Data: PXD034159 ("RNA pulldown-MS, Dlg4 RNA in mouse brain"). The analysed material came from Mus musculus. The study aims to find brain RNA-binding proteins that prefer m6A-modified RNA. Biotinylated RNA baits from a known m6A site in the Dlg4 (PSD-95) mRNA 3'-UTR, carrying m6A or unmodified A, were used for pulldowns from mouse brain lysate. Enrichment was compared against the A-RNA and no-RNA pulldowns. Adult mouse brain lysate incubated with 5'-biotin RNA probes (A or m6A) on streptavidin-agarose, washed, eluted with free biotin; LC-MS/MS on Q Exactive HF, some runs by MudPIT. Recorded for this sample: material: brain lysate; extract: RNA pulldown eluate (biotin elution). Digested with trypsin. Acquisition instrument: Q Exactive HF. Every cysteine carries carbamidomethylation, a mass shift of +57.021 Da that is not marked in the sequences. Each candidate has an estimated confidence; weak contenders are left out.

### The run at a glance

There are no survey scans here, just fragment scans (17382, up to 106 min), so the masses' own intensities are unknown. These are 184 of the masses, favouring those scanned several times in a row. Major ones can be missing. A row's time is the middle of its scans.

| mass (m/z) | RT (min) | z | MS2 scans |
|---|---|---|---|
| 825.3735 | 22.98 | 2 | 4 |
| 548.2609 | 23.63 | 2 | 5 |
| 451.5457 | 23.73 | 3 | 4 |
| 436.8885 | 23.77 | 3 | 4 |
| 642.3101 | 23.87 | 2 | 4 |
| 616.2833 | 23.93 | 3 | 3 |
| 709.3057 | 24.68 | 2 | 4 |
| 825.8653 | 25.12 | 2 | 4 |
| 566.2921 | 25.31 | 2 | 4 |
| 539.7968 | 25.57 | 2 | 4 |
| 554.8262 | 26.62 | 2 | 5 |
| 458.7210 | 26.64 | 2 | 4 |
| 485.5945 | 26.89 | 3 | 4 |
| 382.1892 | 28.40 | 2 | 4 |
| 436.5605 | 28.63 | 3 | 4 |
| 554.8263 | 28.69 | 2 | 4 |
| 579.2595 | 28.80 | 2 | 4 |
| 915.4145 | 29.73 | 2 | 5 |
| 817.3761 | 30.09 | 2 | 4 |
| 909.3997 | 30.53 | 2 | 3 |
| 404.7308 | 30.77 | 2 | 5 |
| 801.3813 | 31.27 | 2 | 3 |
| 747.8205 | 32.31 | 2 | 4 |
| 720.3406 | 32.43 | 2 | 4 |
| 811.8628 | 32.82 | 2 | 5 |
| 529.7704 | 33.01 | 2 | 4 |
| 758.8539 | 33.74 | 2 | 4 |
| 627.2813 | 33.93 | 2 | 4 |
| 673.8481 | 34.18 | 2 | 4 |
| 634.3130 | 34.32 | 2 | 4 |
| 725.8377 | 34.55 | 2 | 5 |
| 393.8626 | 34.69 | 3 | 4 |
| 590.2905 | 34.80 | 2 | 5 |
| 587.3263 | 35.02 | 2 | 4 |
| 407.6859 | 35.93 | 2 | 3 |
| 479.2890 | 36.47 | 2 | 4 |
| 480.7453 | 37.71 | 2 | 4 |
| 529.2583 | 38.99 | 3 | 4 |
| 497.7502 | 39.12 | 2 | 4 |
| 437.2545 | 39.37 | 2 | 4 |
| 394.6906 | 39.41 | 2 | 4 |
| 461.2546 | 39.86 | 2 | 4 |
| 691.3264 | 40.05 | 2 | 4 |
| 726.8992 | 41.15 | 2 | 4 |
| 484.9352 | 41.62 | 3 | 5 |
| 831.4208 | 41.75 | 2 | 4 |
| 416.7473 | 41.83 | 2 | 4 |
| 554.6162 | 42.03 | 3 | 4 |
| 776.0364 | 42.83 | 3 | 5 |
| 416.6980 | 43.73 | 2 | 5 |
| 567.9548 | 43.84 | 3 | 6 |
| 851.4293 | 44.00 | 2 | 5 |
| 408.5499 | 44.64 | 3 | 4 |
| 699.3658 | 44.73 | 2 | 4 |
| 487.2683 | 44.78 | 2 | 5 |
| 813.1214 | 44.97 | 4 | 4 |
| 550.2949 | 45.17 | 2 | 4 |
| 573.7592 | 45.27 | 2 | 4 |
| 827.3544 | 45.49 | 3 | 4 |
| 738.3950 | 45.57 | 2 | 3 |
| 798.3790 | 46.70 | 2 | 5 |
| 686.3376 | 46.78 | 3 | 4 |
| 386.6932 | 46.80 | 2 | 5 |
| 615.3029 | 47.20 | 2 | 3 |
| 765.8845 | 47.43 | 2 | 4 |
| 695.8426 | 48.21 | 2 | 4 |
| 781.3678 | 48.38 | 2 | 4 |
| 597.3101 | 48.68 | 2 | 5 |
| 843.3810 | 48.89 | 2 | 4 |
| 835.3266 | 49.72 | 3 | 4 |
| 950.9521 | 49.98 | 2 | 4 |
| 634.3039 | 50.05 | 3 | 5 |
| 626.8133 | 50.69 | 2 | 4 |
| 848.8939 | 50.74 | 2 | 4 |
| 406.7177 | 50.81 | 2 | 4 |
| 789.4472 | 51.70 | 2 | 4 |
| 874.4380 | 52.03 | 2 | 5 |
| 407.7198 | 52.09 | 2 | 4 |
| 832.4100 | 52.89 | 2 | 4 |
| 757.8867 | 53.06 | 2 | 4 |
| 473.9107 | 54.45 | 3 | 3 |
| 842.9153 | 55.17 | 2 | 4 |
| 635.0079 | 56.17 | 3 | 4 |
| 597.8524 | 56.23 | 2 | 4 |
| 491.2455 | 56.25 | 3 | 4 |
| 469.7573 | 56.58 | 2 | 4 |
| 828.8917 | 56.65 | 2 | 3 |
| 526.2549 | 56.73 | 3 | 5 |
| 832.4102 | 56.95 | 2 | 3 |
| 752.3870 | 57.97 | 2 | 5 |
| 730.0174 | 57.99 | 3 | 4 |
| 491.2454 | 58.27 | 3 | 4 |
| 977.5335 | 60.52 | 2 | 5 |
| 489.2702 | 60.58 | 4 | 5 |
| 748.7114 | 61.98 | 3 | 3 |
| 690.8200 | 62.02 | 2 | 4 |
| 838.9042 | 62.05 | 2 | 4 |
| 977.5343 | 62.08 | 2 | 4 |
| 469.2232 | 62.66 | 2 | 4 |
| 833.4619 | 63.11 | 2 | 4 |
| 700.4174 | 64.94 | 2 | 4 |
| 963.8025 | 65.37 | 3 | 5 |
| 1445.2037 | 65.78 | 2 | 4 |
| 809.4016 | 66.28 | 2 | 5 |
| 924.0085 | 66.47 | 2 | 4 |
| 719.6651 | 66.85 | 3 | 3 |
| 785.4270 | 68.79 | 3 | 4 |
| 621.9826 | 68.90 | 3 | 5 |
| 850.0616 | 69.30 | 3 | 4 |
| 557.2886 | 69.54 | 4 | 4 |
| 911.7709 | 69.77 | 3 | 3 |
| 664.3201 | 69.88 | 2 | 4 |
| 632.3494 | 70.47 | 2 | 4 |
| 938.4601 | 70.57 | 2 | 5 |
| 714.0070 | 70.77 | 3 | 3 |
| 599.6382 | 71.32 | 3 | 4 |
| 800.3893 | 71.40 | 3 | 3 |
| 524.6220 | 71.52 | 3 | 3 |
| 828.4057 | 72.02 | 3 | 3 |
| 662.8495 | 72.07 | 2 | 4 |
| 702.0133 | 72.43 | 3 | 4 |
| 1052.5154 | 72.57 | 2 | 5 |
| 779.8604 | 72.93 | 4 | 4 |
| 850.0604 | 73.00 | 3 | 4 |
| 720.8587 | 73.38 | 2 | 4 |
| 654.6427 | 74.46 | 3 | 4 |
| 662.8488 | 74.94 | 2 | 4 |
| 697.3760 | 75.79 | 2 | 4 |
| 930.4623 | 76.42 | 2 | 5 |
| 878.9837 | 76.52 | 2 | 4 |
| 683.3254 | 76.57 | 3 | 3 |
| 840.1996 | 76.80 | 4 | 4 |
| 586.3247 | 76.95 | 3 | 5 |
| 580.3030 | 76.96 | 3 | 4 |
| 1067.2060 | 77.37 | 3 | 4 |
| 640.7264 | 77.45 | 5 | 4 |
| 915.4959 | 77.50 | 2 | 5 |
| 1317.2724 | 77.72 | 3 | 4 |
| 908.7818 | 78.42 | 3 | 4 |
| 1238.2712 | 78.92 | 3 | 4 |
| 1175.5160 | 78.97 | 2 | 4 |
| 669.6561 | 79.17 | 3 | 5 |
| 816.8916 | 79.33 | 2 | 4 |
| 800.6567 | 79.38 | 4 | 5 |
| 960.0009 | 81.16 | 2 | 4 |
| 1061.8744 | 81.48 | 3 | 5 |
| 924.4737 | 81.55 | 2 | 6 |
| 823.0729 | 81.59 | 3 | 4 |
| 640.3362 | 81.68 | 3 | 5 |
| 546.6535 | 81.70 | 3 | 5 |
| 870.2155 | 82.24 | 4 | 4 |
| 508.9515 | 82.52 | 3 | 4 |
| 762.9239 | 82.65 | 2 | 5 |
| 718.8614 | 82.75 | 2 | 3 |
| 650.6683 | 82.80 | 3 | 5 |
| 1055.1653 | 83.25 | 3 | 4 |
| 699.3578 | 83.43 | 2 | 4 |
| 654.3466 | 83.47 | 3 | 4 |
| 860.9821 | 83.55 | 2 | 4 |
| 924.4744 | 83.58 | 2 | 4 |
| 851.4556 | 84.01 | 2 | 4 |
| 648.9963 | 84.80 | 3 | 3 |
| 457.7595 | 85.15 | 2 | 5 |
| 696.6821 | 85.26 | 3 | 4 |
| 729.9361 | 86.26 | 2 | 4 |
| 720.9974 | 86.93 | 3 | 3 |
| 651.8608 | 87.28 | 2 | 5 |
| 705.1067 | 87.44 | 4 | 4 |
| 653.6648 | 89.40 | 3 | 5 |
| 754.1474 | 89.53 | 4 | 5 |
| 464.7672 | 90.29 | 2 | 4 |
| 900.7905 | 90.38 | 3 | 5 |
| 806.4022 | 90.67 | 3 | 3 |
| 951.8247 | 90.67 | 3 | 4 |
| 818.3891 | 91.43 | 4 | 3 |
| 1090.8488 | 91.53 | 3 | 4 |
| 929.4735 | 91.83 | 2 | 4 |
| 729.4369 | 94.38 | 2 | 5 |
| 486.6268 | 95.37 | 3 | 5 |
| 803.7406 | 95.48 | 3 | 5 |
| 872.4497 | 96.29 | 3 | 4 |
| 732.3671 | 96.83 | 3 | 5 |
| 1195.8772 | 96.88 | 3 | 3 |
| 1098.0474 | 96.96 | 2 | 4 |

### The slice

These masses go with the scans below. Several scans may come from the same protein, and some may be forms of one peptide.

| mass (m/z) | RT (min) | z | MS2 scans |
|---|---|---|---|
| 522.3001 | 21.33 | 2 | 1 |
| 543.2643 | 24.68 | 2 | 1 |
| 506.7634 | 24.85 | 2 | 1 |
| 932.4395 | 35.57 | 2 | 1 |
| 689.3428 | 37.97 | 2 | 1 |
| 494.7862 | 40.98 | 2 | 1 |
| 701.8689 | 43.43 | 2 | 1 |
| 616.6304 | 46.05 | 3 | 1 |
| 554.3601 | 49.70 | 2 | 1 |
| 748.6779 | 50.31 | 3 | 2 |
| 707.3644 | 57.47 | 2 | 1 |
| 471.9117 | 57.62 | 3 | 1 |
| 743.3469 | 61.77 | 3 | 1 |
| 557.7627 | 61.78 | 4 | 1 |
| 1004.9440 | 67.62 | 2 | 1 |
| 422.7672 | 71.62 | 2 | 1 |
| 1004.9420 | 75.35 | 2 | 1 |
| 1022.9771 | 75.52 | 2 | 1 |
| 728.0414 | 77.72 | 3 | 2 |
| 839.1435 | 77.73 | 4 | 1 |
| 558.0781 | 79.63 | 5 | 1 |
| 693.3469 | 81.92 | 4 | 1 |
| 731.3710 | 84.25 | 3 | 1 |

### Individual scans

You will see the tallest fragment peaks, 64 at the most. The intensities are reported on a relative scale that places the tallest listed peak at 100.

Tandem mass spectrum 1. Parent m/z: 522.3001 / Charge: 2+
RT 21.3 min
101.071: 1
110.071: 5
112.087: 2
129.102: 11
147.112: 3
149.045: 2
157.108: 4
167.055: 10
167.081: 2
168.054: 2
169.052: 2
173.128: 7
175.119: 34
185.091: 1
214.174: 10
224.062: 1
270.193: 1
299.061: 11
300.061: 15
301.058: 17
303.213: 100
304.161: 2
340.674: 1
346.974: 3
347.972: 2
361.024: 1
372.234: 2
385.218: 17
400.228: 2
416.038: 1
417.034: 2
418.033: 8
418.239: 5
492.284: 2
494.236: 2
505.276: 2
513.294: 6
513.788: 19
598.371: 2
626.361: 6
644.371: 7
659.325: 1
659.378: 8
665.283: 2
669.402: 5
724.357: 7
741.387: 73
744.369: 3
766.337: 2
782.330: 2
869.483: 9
Call: RLNELDKR
Match confidence: 90%
Next best: nothing close
Peak assignments: y2 = 303.213, b6 = 741.387, y1 = 175.119, parent-NH3²⁺ = 513.788, b7 = 869.483, b6-NH3 = 724.357, parent-H2O²⁺ = 513.294, b5 = 626.361, y3 = 418.239, y1-H2O = 157.108, y3-H2O = 400.228, Imm-R-NH3 = 112.087, b2 = 270.193

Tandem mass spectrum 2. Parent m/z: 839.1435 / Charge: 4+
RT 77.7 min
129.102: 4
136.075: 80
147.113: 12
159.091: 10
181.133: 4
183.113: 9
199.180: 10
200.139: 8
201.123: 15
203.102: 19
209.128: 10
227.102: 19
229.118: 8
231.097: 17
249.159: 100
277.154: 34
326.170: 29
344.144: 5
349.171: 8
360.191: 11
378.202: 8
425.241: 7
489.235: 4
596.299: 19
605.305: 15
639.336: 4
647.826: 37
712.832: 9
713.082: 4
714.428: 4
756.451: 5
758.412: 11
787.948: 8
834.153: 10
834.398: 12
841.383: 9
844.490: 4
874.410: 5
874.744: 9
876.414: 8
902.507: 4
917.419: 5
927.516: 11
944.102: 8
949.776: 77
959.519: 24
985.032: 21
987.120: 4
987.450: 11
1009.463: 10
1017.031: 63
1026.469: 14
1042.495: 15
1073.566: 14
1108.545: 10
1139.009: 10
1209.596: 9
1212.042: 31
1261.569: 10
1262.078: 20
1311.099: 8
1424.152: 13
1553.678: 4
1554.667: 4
Call: YITEPEVVFEEHEVNEDIRPMTAFESDK
Match confidence: 90%
Next best: nothing close
Peak assignments: a2 = 249.159, Imm-Y = 136.075, y24³⁺ = 949.776, y11²⁺ = 647.826, b2 = 277.154, y20²⁺ = 1212.042, int(PEV) = 326.170, y21²⁺ M+1 = 1262.078, int(EP) = 227.102, y4-NH3²⁺ = 231.097, int(EV-CO) = 201.123, y26³⁺ = 1026.469, y24²⁺ = 1424.152, y1 = 147.113, b3-H2O = 360.191, y21²⁺ = 1261.569, y17²⁺ = 1009.463, y21³⁺ = 841.383, y22³⁺ M+1 = 874.744, b3 = 378.202, y22²⁺ = 1311.099, y15²⁺ = 876.414, int(EV) = 229.118, y3 = 349.171, int(PEVV) = 425.241, y22³⁺ = 874.410, y23³⁺ = 917.419, y1-H2O = 129.102, b4-H2O = 489.235

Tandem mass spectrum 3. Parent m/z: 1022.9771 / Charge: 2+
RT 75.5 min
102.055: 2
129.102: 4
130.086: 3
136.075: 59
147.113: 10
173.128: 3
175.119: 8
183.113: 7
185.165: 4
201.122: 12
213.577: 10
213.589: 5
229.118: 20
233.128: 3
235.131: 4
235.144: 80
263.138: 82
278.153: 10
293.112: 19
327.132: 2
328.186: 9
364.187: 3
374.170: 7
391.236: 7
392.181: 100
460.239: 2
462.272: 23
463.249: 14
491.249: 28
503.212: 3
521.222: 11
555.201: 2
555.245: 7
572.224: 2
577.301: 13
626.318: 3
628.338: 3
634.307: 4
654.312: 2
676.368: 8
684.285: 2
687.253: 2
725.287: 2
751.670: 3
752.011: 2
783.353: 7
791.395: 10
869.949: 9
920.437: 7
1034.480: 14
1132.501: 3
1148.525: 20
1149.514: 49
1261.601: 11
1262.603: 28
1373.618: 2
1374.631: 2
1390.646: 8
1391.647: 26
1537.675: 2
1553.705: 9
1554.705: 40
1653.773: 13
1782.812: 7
Call: YVEVYEIN(+0.98)NEDVDALMK
Match confidence: 95%
Next best: nothing close
Peak assignments: b3 = 392.181, b2 = 263.138, a2 = 235.144, Imm-Y = 136.075, y10 = 1149.514, y13 = 1554.705, b4 = 491.249, y4 = 462.272, int(VE) = 229.118, int(YE) = 293.112, y9 = 1034.480, y5 = 577.301, y14 = 1653.773, int(VE-CO) = 201.122, int(EVYE) = 521.222, y2 = 278.153, y7 = 791.395, y1 = 147.113, int(VEV) = 328.186, y6 = 676.368, y3 = 391.236, y15 = 1782.812, b3-H2O = 374.170, y8 = 920.437, b6 = 783.353, y1-H2O = 129.102, y1-NH3 = 130.086, a3 = 364.187, a5 = 626.318, y12-H2O M+1 = 1374.631, y13-NH3 = 1537.675, y12-H2O = 1373.618, Imm-E = 102.055, b5 = 654.312

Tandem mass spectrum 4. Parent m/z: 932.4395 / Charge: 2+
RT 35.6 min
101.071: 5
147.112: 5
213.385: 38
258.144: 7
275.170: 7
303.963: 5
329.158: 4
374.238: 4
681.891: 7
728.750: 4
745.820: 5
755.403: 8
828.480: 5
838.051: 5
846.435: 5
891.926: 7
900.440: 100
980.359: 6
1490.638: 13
Call: RGDALIEM(+15.99)ESEQDVQK
Match confidence: 90%
Next best: nothing close
Peak assignments: parent-CH4SO²⁺ = 900.440, b13 = 1490.638, b7 = 755.403, y2-NH3 = 258.144, y2 = 275.170, b13²⁺ = 745.820, Imm-Q = 101.071, y1 = 147.112, y3 = 374.238, b3 = 329.158

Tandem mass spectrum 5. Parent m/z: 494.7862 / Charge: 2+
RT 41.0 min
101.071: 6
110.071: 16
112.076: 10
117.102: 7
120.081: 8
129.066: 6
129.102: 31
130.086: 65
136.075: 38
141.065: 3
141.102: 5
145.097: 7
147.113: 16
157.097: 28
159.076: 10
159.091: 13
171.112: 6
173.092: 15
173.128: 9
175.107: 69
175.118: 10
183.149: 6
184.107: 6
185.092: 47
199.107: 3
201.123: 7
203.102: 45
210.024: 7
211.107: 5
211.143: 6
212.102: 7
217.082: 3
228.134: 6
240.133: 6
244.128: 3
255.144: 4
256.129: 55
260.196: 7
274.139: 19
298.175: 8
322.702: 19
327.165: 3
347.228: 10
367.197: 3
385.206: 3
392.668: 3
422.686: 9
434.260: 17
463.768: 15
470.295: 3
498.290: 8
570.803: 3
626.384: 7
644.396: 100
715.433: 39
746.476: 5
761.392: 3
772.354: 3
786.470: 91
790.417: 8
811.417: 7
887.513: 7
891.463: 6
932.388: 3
Call: TTAAPLSSLK
Match confidence: 99%
Next best: nothing close
Peak assignments: y6 = 644.396, y8 = 786.470, a2 = 175.107, y1-NH3 = 130.086, b3-H2O = 256.129, b2-H2O = 185.092, b2 = 203.102, y7 = 715.433, y1-H2O = 129.102, b3 = 274.139, y6²⁺ = 322.702, y4 = 434.260, y1 = 147.113, int(TA) = 173.092, y3 = 347.228, int(LS-CO) = 173.128, int(PLS) = 298.175, int(PLSSL) = 498.290, y6-H2O = 626.384, int(TA-CO) = 145.097, y2 = 260.196, int(LS) = 201.123, y9 = 887.513, int(PL-CO) = 183.149, int(AAP) = 240.133, int(PL) = 211.143, int(PLSS) = 385.206, int(TAA) = 244.128, b4-H2O = 327.165

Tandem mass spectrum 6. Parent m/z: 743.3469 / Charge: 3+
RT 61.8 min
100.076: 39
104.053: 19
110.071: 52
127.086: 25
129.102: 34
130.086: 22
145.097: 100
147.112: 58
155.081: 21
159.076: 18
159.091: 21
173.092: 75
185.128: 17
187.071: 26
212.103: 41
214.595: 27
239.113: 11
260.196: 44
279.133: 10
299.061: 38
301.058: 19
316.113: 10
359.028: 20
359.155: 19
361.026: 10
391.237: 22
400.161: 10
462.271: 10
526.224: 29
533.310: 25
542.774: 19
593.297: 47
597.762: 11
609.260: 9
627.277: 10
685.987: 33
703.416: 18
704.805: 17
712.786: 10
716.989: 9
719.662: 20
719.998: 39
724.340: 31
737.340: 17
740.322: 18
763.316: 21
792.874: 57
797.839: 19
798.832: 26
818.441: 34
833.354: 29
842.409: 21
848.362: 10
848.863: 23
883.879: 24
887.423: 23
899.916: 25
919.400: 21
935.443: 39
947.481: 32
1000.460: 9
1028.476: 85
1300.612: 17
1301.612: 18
Call: ATGEADVHFDTHEDAVAAMLK
Match confidence: 99%
Next best: nothing close
Peak assignments: a2 = 145.097, y19²⁺ = 1028.476, b2 = 173.092, y1 = 147.112, y14²⁺ = 792.874, Imm-H = 110.071, y11²⁺ = 593.297, y2 = 260.196, b3-H2O = 212.103, y20³⁺ M+1 = 719.998, y17²⁺ = 935.443, y8 = 818.441, y1-H2O = 129.102, y19³⁺ = 685.987, y9 = 947.481, y13²⁺ = 724.340, b15²⁺ = 798.832, int(GE) = 187.071, y5 = 533.310, y16²⁺ = 899.916, b17²⁺ = 883.879, y1-NH3 = 130.086, y3 = 391.237, b2-H2O = 155.081, b14²⁺ = 763.316, y15²⁺ = 842.409, b18²⁺ = 919.400, y20³⁺ = 719.662, b4 = 359.155, y10²⁺ = 542.774, Imm-M = 104.053, y12 M+1 = 1301.612, int(TG) = 159.076, y7 = 703.416, parent-H2O³⁺ = 737.340, y12 = 1300.612, int(TH) = 239.113, b16²⁺ = 848.362, int(EAD) = 316.113, y4 = 462.271, int(HFD) = 400.161

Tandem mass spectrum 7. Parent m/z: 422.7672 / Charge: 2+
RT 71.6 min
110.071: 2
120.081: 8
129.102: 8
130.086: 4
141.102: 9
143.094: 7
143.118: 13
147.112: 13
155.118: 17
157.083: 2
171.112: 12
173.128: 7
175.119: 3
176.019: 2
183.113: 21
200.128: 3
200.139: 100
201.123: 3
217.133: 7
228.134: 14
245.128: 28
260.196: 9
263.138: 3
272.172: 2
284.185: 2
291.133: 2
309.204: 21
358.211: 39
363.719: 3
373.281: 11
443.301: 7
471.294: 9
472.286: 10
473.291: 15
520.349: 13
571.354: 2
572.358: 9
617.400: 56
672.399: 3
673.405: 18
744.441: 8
Call: NLPFLIK
Match confidence: 95%
Next best: nothing close
Peak assignments: a2 = 200.139, y5 = 617.400, int(LPF) = 358.211, int(PF) = 245.128, y5²⁺ = 309.204, b2 = 228.134, y1 = 147.112, y4 = 520.349, y3 = 373.281, int(LPFL) = 471.294, y2 = 260.196, y1-H2O = 129.102, Imm-F = 120.081, int(PF-CO) = 217.133, y1-NH3 = 130.086

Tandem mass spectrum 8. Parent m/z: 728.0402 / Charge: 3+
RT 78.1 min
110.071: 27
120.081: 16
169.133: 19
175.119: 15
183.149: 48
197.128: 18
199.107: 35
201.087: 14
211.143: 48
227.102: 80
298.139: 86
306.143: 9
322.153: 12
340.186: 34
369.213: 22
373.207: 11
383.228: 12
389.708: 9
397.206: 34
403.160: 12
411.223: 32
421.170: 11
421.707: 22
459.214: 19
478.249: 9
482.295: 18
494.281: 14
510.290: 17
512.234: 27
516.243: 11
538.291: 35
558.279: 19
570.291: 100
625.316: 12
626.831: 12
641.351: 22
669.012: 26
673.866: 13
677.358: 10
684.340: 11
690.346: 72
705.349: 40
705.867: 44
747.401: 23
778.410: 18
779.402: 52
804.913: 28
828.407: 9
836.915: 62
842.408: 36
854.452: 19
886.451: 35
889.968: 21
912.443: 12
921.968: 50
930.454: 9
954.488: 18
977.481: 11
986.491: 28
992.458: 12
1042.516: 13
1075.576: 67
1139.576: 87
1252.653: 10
Call: LPEAVDFGTLPSLHFVHM(+15.99)R
Match confidence: 99%
Next best: nothing close
Peak assignments: y9²⁺ = 570.291, y9 = 1139.576, int(PEA) = 298.139, int(PE) = 227.102, y18³⁺ = 690.346, y9-CH4SO = 1075.576, y14²⁺ = 836.915, y13²⁺ = 779.402, y16²⁺ = 921.968, a2 = 183.149, b2 = 211.143, y12²⁺ = 705.867, y5 = 705.349, y6 = 842.408, int(PE-CO) = 199.107, y9-CH4SO²⁺ = 538.291, y15²⁺ = 886.451, int(PEAV) = 397.206, b3 = 340.186, b4 = 411.223, y17²⁺ = 986.491, y14-CH4SO²⁺ = 804.913, int(PEAVD) = 512.234, Imm-H = 110.071, y13-CH4SO²⁺ = 747.401, y6²⁺ = 421.707, int(GTLP) = 369.213, y5-CH4SO = 641.351, y16-CH4SO²⁺ = 889.968, y3 = 459.214, y15-CH4SO²⁺ = 854.452, y4 = 558.279, a5 = 482.295, y6-CH4SO = 778.410, y17-CH4SO²⁺ = 954.488, b5 = 510.290, Imm-F = 120.081, y1 = 175.119, y4-CH4SO = 494.281, int(EA) = 201.087, y8 = 1042.516, y12-CH4SO²⁺ = 673.866, b9-H2O = 912.443, a4 = 383.228, y2 = 322.153, y10²⁺ = 626.831, b6 = 625.316, int(DFGT) = 421.170, y17-H2O²⁺ = 977.481, y10 = 1252.653, y11²⁺ = 677.358, y14-NH3²⁺ = 828.407, b9 = 930.454, int(FGT) = 306.143, y7²⁺ = 478.249, y6-CH4SO²⁺ = 389.708

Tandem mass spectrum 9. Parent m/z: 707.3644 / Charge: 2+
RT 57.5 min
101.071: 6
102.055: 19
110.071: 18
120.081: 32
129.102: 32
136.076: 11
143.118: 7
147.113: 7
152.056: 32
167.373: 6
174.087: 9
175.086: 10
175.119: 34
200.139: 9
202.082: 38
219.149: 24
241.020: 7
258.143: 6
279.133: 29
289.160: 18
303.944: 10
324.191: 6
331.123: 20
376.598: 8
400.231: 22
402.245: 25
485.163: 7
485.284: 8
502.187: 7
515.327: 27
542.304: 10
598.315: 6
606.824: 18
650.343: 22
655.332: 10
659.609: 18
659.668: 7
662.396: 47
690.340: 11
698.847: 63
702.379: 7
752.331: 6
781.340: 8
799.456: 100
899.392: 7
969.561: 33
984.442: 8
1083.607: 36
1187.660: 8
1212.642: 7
Call: NSENGIHFLLNR
Match confidence: 99%
Next best: nothing close
Peak assignments: y6 = 799.456, parent-NH3²⁺ = 698.847, y5 = 662.396, b2 = 202.082, y9 = 1083.607, y1 = 175.119, y8 = 969.561, Imm-F = 120.081, y4 = 515.327, y3 = 402.245, y11²⁺ = 650.343, y6²⁺ = 400.231, b3 = 331.123, Imm-E = 102.055, y2 = 289.160, y10²⁺ = 606.824, Imm-H = 110.071, y9²⁺ = 542.304, a2 = 174.087, y8²⁺ = 485.284, b8 = 899.392, b5-NH3 = 485.163, y10 = 1212.642, b5 = 502.187, b7 = 752.331, y10-NH3²⁺ = 598.315

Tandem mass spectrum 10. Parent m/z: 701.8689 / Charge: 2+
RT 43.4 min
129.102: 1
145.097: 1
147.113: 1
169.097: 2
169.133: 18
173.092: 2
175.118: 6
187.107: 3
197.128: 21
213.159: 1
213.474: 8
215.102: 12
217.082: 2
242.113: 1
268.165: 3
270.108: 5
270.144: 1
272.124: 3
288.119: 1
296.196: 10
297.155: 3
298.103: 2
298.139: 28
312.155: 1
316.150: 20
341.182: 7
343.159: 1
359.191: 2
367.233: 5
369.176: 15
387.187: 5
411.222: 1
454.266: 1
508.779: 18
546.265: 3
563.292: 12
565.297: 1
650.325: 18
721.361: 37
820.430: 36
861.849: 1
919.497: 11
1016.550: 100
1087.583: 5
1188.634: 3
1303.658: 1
Call: VDTAPVVASPYQR
Match confidence: 99%
Next best: nothing close
Peak assignments: y9 = 1016.550, y6 = 721.361, y7 = 820.430, b3-H2O = 298.139, int(PV) = 197.128, b3 = 316.150, y9²⁺ = 508.779, int(PV-CO) = 169.133, y5 = 650.325, b4-H2O = 369.176, y4 = 563.292, b2 = 215.102, y8 = 919.497, int(PVV) = 296.196, y1 = 175.118, int(APVV) = 367.233, int(DTA-H2O) = 270.108, b4 = 387.187, y10 = 1087.583, y11 = 1188.634, int(APV) = 268.165, a2 = 187.107, y4-NH3 = 546.265, a4 = 359.191, int(DT) = 217.082, int(TA) = 173.092, int(AP) = 169.097, int(TA-CO) = 145.097, int(PVVAS) = 454.266, int(TAP) = 270.144, y12 = 1303.658, int(DTA) = 288.119, b6-H2O = 565.297

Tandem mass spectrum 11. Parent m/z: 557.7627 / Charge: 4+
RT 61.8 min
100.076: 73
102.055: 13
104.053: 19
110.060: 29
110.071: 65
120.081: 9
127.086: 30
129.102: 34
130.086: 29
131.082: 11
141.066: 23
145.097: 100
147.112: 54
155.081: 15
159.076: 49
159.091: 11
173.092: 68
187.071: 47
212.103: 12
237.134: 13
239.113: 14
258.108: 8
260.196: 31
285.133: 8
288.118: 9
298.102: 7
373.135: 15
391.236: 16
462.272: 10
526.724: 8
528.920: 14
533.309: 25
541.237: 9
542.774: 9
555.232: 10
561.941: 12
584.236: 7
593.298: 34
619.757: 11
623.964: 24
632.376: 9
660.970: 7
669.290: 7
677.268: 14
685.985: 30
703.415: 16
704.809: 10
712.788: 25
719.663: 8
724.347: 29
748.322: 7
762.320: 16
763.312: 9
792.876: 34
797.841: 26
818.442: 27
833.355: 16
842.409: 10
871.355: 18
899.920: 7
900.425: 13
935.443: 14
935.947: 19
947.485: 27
Same neutral mass as scan 6, in a different charge state and at about the same time. The peaks in common include that scan's y11²⁺, y13²⁺, y14²⁺, y15²⁺, y16²⁺, y17²⁺, y19³⁺ and y20³⁺.
Call: ATGEADVHFDTHEDAVAAMLK
Match confidence: 99%
Next best: nothing close
Peak assignments: a2 = 145.097, b2 = 173.092, Imm-H = 110.071, y1 = 147.112, int(TG) = 159.076, int(GE) = 187.071, y14²⁺ = 792.876, y1-H2O = 129.102, y11²⁺ = 593.298, y2 = 260.196, y19³⁺ = 685.985, y13²⁺ = 724.347, y1-NH3 = 130.086, y9 = 947.485, y8 = 818.442, y5 = 533.309, y17³⁺ = 623.964, int(TG-H2O) = 141.066, Imm-M = 104.053, y17²⁺ M+1 = 935.947, y3 = 391.236, y7 = 703.415, b2-H2O = 155.081, int(GEAD) = 373.135, int(TH) = 239.113, y17²⁺ = 935.443, y14³⁺ = 528.920, int(VH) = 237.134, Imm-E = 102.055, y16²⁺ M+1 = 900.425, y15³⁺ = 561.941, b3-H2O = 212.103, int(TG-CO) = 131.082, y4 = 462.272, y15²⁺ = 842.409, int(TGE) = 288.118, y6 = 632.376, b14²⁺ = 763.312, y10²⁺ = 542.774, Imm-F = 120.081, int(GEA) = 258.108, y20³⁺ = 719.663, int(HF) = 285.133, y16²⁺ = 899.920

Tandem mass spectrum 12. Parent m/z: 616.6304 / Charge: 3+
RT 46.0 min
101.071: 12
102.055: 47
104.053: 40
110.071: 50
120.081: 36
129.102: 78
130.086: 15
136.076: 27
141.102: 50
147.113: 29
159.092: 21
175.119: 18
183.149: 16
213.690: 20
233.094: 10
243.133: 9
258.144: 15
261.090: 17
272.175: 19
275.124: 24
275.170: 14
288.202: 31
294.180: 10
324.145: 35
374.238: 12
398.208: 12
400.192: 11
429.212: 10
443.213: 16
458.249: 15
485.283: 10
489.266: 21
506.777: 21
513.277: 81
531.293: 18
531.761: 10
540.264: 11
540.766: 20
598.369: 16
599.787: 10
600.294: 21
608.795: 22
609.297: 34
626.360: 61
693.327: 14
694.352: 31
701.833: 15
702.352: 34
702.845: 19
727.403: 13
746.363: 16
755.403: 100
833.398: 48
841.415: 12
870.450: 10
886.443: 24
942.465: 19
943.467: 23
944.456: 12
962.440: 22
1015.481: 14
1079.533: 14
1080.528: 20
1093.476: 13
Relative to scan 4, this peptide measures about 16.00 Da lighter. Shared peaks include that scan's b7, y1, y2 and y3.
Call: RGDALIEMESEQDVQK
Match confidence: 99%
Next best: nothing close
Peak assignments: b7 = 755.403, b5 = 513.277, y1-H2O = 129.102, b6 = 626.360, y7 = 833.398, Imm-E = 102.055, Imm-M = 104.053, y1 = 147.113, b8 = 886.443, y8 = 962.440, y4 = 489.266, y5-NH3 = 600.294, a6 = 598.369, y6 = 746.363, y1-NH3 = 130.086, y2-NH3 = 258.144, y2 = 275.170, b9 = 1015.481, y9 = 1093.476, a7 = 727.403, Imm-Q = 101.071, y3 = 374.238, b4 = 400.192, a5 = 485.283

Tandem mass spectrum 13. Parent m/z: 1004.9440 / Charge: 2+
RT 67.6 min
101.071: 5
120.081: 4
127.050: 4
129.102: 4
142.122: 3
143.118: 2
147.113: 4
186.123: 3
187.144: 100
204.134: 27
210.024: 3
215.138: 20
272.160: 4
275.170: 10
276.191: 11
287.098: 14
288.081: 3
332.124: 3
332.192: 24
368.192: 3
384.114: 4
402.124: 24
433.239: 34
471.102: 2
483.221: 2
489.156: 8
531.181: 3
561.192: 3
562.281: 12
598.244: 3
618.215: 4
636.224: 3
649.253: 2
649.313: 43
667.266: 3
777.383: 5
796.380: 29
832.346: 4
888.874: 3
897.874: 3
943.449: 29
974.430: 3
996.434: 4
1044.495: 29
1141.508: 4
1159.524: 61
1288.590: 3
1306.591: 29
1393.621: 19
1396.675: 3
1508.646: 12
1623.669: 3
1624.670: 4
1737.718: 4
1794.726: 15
Call: LTTVEM(+15.99)M(+15.99)ASHMYASYNK
Match confidence: 50%
Next best: LTTVEM(+15.99)MASHM(+15.99)YASYNK - 5%; anything else - 45%
Peak assignments (first sequence): a2 = 187.144, b2 = 215.138, b9 = 996.434, y1-H2O = 129.102, y1 = 147.113, y15²⁺ = 897.874, y15-H2O²⁺ = 888.874

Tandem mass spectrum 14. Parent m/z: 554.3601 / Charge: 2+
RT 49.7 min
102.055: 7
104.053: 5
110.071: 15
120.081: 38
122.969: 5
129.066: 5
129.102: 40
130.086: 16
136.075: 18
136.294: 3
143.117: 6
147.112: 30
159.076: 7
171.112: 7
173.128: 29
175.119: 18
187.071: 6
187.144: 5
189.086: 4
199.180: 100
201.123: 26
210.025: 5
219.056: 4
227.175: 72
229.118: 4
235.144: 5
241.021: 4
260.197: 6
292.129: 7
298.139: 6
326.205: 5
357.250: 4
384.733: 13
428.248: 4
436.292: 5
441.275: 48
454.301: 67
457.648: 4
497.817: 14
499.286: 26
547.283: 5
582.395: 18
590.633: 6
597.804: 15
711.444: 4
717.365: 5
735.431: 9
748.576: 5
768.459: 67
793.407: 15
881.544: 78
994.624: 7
Call: LLLGEKPPLK
Match confidence: 99%
Next best: nothing close
Peak assignments: a2 = 199.180, y8 = 881.544, b2 = 227.175, y4 = 454.301, y7 = 768.459, y8²⁺ = 441.275, y1-H2O = 129.102, y1 = 147.112, y5 = 582.395, y1-NH3 = 130.086, y9²⁺ = 497.817, y7²⁺ = 384.733, int(GE-CO) = 159.076, y9 = 994.624, int(LG) = 171.112, Imm-E = 102.055, int(GE) = 187.071, int(LG-CO) = 143.117, y2 = 260.197, y4-H2O = 436.292, y3 = 357.250, int(LGEK) = 428.248, y6 = 711.444

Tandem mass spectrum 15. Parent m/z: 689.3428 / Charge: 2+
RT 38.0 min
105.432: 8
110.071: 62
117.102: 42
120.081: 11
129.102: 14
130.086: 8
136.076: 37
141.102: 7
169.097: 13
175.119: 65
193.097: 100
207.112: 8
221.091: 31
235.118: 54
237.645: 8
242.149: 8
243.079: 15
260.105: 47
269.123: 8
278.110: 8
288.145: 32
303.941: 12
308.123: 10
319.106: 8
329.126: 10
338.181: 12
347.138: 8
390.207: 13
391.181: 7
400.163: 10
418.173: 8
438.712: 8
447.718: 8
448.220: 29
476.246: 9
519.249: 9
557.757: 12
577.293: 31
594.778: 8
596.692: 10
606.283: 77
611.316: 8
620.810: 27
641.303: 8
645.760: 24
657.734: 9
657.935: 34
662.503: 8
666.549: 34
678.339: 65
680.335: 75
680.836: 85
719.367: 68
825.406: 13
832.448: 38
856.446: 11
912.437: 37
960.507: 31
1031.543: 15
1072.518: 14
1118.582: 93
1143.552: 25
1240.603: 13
Call: VCSAQLISESQR
Match confidence: 99%
Next best: nothing close
Peak assignments: y10 = 1118.582, parent-H2O²⁺ M+1 = 680.836, y5 = 606.283, parent-H2O²⁺ = 680.335, y6 = 719.367, y1 = 175.119, b2 = 260.105, y7 = 832.448, y8 = 960.507, y9 = 1031.543, y3 = 390.207, b4-H2O = 400.163, b3-H2O = 329.126, y4 = 519.249, int(QL) = 242.149, b3 = 347.138, int(CSA) = 319.106, b6-H2O = 641.303, b4 = 418.173

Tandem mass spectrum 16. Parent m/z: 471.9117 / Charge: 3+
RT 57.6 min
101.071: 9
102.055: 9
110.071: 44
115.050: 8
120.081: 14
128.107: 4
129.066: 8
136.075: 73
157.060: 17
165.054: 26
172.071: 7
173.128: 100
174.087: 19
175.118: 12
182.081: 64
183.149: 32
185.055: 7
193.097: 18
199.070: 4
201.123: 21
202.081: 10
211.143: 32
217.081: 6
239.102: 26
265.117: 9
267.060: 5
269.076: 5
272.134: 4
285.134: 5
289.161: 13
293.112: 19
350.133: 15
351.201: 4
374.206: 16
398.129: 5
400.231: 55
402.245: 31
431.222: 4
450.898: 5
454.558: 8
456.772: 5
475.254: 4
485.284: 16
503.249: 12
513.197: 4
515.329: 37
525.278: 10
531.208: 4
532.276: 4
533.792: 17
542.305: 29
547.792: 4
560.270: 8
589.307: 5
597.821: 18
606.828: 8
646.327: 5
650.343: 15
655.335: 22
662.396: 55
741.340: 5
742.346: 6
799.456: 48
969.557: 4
Same neutral mass as scan 9, in a different charge state and at about the same time. Shared peaks include that scan's y5, y6, y6²⁺, y8, y8²⁺, y9²⁺, y10²⁺ and y11²⁺.
Call: NSENGIHFLLNR
Match confidence: 99%
Next best: nothing close
Peak assignments: y5 = 662.396, y6²⁺ = 400.231, y6 = 799.456, Imm-H = 110.071, y4 = 515.329, y3 = 402.245, y9²⁺ = 542.305, a2 = 174.087, y10-H2O²⁺ = 597.821, y9-NH3²⁺ = 533.792, y8²⁺ = 485.284, y11²⁺ = 650.343, Imm-F = 120.081, y2 = 289.161, y1 = 175.118, b2 = 202.081, Imm-E = 102.055, y10²⁺ = 606.828, b2-NH3 = 185.055, int(NG) = 172.071, int(SE) = 217.081, y7²⁺ = 456.772, int(HF) = 285.134, y2-NH3 = 272.134, int(SE-H2O) = 199.070, y8 = 969.557

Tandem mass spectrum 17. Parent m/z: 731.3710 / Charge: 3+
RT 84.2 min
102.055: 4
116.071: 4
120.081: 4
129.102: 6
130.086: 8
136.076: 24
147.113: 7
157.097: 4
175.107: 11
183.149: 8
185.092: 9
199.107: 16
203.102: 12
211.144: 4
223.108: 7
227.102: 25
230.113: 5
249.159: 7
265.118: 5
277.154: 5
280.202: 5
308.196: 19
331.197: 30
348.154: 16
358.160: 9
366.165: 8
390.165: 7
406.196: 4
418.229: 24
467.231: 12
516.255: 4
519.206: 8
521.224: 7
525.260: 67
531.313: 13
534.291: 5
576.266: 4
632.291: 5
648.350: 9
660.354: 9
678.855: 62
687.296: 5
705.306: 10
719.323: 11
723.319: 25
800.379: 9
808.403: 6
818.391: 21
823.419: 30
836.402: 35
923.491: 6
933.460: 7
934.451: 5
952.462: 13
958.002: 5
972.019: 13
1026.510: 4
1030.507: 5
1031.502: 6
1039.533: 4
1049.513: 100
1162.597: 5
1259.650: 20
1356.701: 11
Call: TTYLEDLPPLPEYELSPSK
Match confidence: 99%
Next best: nothing close
Peak assignments: y9 = 1049.513, y9²⁺ = 525.260, y12²⁺ = 678.855, b7 = 836.402, y7 = 823.419, y3 = 331.197, int(PE) = 227.102, b6 = 723.319, Imm-Y = 136.076, y4 = 418.229, b7-H2O = 818.391, y11 = 1259.650, int(LPP) = 308.196, int(PE-CO) = 199.107, b3-H2O = 348.154, y8 = 952.462, y5 = 531.313, b2 = 203.102, a2 = 175.107, int(PEYELS) = 719.323, y12 = 1356.701, b6-H2O = 705.306, y6 = 660.354, int(LED) = 358.160, b2-H2O = 185.092, b3 = 366.165, int(PEYE) = 519.206, y1-NH3 = 130.086, int(LP-CO) = 183.149, int(YLED) = 521.224, int(PEY) = 390.165, y1 = 147.113, b8 = 933.460, int(YL-CO) = 249.159, y1-H2O = 129.102, a7 = 808.403, y9-H2O = 1031.502, b9 = 1030.507, int(YL) = 277.154, int(PEYEL) = 632.291, y10 = 1162.597, y8-H2O = 934.451, int(TY) = 265.118, int(PPLPE) = 534.291, y3-H2O²⁺ = 157.097, Imm-E = 102.055, int(LP) = 211.144, y9-H2O²⁺ = 516.255, int(YLE) = 406.196

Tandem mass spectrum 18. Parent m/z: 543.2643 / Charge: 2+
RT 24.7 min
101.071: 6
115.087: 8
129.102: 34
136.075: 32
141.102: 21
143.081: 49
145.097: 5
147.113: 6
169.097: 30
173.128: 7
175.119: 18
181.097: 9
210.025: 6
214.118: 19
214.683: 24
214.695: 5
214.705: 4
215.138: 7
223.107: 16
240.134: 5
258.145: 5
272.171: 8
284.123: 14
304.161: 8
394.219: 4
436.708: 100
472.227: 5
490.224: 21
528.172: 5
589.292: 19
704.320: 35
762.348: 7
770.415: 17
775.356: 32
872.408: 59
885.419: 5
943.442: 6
Call: AAAPADVGEER
Match confidence: 99%
Next best: nothing close
Peak assignments: y8²⁺ = 436.708, y8 = 872.408, b2 = 143.081, y6 = 704.320, y7 = 775.356, int(AP) = 169.097, y4 = 490.224, int(AP-CO) = 141.102, b3 = 214.118, y5 = 589.292, y1 = 175.119, int(PAD) = 284.123, a2 = 115.087, y2 = 304.161, y9 = 943.442, y9²⁺ = 472.227, int(AAP) = 240.134

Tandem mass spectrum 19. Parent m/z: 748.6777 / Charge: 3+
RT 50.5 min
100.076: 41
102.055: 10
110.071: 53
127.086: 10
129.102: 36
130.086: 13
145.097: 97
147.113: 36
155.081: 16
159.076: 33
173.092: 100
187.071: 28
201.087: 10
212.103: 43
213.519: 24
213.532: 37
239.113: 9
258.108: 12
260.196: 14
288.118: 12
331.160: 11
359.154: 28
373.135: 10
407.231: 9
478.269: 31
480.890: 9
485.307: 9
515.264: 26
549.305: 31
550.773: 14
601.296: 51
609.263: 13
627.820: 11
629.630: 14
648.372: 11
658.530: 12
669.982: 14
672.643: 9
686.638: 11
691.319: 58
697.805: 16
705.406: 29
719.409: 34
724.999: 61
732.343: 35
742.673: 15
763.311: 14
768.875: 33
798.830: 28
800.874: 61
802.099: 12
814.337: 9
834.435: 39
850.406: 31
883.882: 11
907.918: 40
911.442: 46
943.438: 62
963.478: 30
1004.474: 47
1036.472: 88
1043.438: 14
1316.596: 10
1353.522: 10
Relative to scan 11, this peptide measures about 15.99 Da heavier. Shared peaks include that scan's b2, b14²⁺, y1 and y2. Shifted by that mass: scan 11's y3 to 407.231, y4 to 478.269, y5 to 549.305, y6 to 648.372, y7 to 719.409.
Call: ATGEADVHFDTHEDAVAAM(+15.99)LK
Match confidence: 99%
Next best: nothing close
Peak assignments: b2 = 173.092, a2 = 145.097, y19²⁺ = 1036.472, y17²⁺ = 943.438, y14²⁺ = 800.874, y20³⁺ = 724.999, y19³⁺ = 691.319, Imm-H = 110.071, y11²⁺ = 601.296, y19-CH4SO²⁺ = 1004.474, y17-CH4SO²⁺ = 911.442, b3-H2O = 212.103, y16²⁺ = 907.918, y8 = 834.435, y1-H2O = 129.102, y1 = 147.113, y13²⁺ = 732.343, y7 = 719.409, int(TG) = 159.076, y14-CH4SO²⁺ = 768.875, y15²⁺ = 850.406, y5 = 549.305, y4 = 478.269, y9 = 963.478, int(GE) = 187.071, b4 = 359.154, b15²⁺ = 798.830, b2-H2O = 155.081, parent-H2O³⁺ = 742.673, b14²⁺ = 763.311, b10 = 1043.438, y10²⁺ = 550.773, y2 = 260.196, y1-NH3 = 130.086, int(GEA) = 258.108, int(TGE) = 288.118, b17²⁺ = 883.882, y6 = 648.372, a4 = 331.160, int(GEAD) = 373.135, Imm-E = 102.055, int(EA) = 201.087, y3 = 407.231, int(TH) = 239.113, y5-CH4SO = 485.307

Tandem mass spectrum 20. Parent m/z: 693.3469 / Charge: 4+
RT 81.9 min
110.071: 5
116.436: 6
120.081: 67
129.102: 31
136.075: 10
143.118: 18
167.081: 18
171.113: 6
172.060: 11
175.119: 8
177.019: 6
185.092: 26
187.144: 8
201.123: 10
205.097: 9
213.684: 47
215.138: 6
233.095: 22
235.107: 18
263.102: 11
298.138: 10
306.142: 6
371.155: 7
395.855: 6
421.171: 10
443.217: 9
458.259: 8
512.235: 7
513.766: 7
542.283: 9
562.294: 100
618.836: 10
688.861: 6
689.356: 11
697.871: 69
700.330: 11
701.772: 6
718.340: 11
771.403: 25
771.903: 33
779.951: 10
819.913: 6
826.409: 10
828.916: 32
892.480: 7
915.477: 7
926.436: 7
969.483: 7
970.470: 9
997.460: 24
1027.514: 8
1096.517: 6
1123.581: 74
Call: EMSEKLPEAVDFGTLPSLHFVHMR
Match confidence: 99%
Next best: nothing close
Peak assignments: y9²⁺ = 562.294, y9 = 1123.581, y12²⁺ = 697.871, Imm-F = 120.081, y13²⁺ M+1 = 771.903, y14²⁺ = 828.916, int(PS) = 185.092, y13²⁺ = 771.403, b9-H2O = 997.460, a2 = 233.095, int(PS-H2O) = 167.081, int(AV-CO) = 143.118, int(DF-CO) = 235.107, y5 = 689.356, int(DF) = 263.102, b6 = 718.340, b6-H2O = 700.330, y6 = 826.409, int(PEA) = 298.138, int(SL) = 201.123, y10²⁺ = 618.836, int(DFGT) = 421.171, y3 = 443.217, y4 = 542.283, int(FG) = 205.097, y1 = 175.119, int(TL-CO) = 187.144, int(SEKL) = 458.259, int(PEAVD) = 512.235, y17-H2O²⁺ = 969.483, y8²⁺ = 513.766, b8-H2O = 926.436, y12-H2O²⁺ = 688.861, y14-H2O²⁺ = 819.913, int(TL) = 215.138, int(AV) = 171.113, int(FGT) = 306.142, Imm-H = 110.071

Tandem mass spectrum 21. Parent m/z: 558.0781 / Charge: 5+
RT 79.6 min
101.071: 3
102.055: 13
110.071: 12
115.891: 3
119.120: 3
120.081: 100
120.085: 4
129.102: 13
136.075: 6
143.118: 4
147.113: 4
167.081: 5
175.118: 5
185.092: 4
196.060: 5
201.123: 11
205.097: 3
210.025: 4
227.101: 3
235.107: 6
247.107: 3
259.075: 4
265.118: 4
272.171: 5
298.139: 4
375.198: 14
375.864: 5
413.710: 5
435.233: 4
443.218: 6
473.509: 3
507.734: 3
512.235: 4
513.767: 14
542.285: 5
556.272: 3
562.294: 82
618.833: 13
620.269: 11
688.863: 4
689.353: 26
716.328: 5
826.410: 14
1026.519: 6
Against scan 20, the neutral mass is about 16.00 Da heavier. Recurring here: that scan's y1, y3, y4, y5, y6, y8²⁺, y9²⁺ and y10²⁺.
Call: EM(+15.99)SEKLPEAVDFGTLPSLHFVHMR
Match confidence: 90%
Next best: nothing close
Peak assignments: Imm-F = 120.081, y9²⁺ = 562.294, y5 = 689.353, y8²⁺ = 513.767, y9³⁺ = 375.198, y6 = 826.410, a1 = 102.055, y10²⁺ = 618.833, Imm-H = 110.071, int(SL) = 201.123, y3 = 443.218, y8 = 1026.519, int(PS-H2O) = 167.081, y4 = 542.285, y1 = 175.118, y6²⁺ = 413.710, b6-H2O = 716.328, int(PSLH) = 435.233, int(PEA) = 298.139, y12-H2O²⁺ = 688.863, int(PEAVD) = 512.235, b2-H2O = 259.075, int(PS) = 185.092, int(FG) = 205.097, int(PE) = 227.101

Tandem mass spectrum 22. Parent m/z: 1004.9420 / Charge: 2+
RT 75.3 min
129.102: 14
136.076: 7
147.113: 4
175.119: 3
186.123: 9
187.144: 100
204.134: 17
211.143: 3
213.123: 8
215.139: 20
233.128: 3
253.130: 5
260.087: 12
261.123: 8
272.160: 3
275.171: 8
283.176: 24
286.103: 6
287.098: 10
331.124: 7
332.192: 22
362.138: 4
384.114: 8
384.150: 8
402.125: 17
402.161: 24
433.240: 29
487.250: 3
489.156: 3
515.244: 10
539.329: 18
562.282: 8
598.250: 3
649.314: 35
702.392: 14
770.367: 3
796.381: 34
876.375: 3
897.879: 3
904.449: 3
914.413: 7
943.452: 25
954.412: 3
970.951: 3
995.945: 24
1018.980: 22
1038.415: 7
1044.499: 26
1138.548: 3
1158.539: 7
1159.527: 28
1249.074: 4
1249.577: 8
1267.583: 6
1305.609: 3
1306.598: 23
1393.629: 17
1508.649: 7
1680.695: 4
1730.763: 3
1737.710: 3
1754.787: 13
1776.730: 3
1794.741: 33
Call: LTTVEM(+15.99)M(+15.99)ASHMYASYNK
Match confidence: 20%
Next best: LTTVEM(+15.99)MASHM(+15.99)YASYNK - 15%; LTTVEMM(+15.99)ASHM(+15.99)YASYNK - 15%; anything else - 50%
Peak assignments (first sequence): a2 = 187.144, y15 = 1794.741, parent-H2O²⁺ = 995.945, b2 = 215.139, y1-H2O = 129.102, Imm-Y = 136.076, y1 = 147.113, y15²⁺ = 897.879, y15-H2O = 1776.730
Further peaks fit a co-eluting peptide: SGDAAIVDM(+15.99)VPGKPMCVESFSDYPPLGR/3 at m/z 1004.47, with y1 = 175.119, b3 = 260.087, b4 = 331.124, b5 = 402.161, b6 = 515.244, y5 = 539.329, y6 = 702.392, b9 = 876.375, y8 = 904.449, y10 = 1138.548, y15 = 1754.787

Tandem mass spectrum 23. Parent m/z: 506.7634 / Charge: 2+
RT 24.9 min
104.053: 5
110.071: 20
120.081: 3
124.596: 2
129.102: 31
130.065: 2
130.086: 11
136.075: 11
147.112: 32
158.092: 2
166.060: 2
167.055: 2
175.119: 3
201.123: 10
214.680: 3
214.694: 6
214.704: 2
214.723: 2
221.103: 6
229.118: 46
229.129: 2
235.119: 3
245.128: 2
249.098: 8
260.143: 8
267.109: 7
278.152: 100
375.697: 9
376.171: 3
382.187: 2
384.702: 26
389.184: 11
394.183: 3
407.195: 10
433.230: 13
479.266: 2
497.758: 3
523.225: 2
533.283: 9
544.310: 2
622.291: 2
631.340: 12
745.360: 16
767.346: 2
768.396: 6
Call: FPHSSPNVK
Match confidence: 99%
Next best: nothing close
Peak assignments: y1 = 147.112, y1-H2O = 129.102, y7²⁺ = 384.702, Imm-H = 110.071, y8²⁺ = 433.230, y6 = 631.340, y1-NH3 = 130.086, y7-H2O²⁺ = 375.697, y7 = 768.396, parent-H2O²⁺ = 497.758, Imm-F = 120.081, b7 = 767.346, b3 = 382.187, b2 = 245.128, y5 = 544.310

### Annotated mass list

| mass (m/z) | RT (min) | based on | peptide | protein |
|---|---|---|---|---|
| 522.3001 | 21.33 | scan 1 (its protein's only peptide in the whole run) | RLNELDKR | Rdh9 (rests on one peptide) |
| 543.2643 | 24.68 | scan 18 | AAAPADVGEER | Mepce |
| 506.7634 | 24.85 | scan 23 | FPHSSPNVK | Dgkb |
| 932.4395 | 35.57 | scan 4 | RGDALIEM(+15.99)ESEQDVQK | Grsf1 |
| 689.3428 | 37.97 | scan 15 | VCSAQLISESQR | Zmat4 |
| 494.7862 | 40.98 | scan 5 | TTAAPLSSLK | Zmat4 |
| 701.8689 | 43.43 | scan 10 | VDTAPVVASPYQR | Zmat4 |
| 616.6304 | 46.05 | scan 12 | RGDALIEMESEQDVQK | Grsf1 |
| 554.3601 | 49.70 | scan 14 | LLLGEKPPLK | Zmat4 |
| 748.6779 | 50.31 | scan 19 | ATGEADVHFDTHEDAVAAM(+15.99)LK | Grsf1 |
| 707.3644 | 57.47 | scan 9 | NSENGIHFLLNR | Grsf1 |
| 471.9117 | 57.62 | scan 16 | NSENGIHFLLNR | Grsf1 |
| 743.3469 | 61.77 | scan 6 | ATGEADVHFDTHEDAVAAMLK | Grsf1 |
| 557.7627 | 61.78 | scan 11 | ATGEADVHFDTHEDAVAAMLK | Grsf1 |
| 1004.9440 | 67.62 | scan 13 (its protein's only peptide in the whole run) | LTTVEM(+15.99)M(+15.99)ASHMYASYNK (only a guess) | Atg2b, if the peptide is right (rests on one peptide) |
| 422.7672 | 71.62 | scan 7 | NLPFLIK | Patl1 (or a close relative) |
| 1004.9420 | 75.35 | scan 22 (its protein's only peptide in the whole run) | LTTVEM(+15.99)M(+15.99)ASHMYASYNK (only a guess) | Atg2b, if the peptide is right (rests on one peptide) |
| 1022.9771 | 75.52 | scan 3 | YVEVYEIN(+0.98)NEDVDALMK | Grsf1 |
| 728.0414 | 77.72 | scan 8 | LPEAVDFGTLPSLHFVHM(+15.99)R | Grsf1 |
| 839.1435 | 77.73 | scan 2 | YITEPEVVFEEHEVNEDIRPMTAFESDK | Grsf1 |
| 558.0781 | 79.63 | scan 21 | EM(+15.99)SEKLPEAVDFGTLPSLHFVHMR | Grsf1 |
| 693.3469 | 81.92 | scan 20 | EMSEKLPEAVDFGTLPSLHFVHMR | Grsf1 |
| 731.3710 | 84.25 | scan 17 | TTYLEDLPPLPEYELSPSK | Grsf1 |

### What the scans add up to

- Scans 2, 3, 4, 6, 8, 9, 11, 12, 16, 17, 19, 20 and 21: 8 peptides of G-rich sequence factor 1 (Grsf1, Q8C5Q4). These scans cover residues 122-140, 176-187, 192-207, 220-236, 348-375, 382-405 and 438-458 of its 479 residues.
- Scans 5, 10, 14 and 15: 4 peptides of Zinc finger matrin-type protein 4 (Zmat4, Q8BZ94). These scans cover residues 18-29, 105-124 and 128-140 of its 229 residues.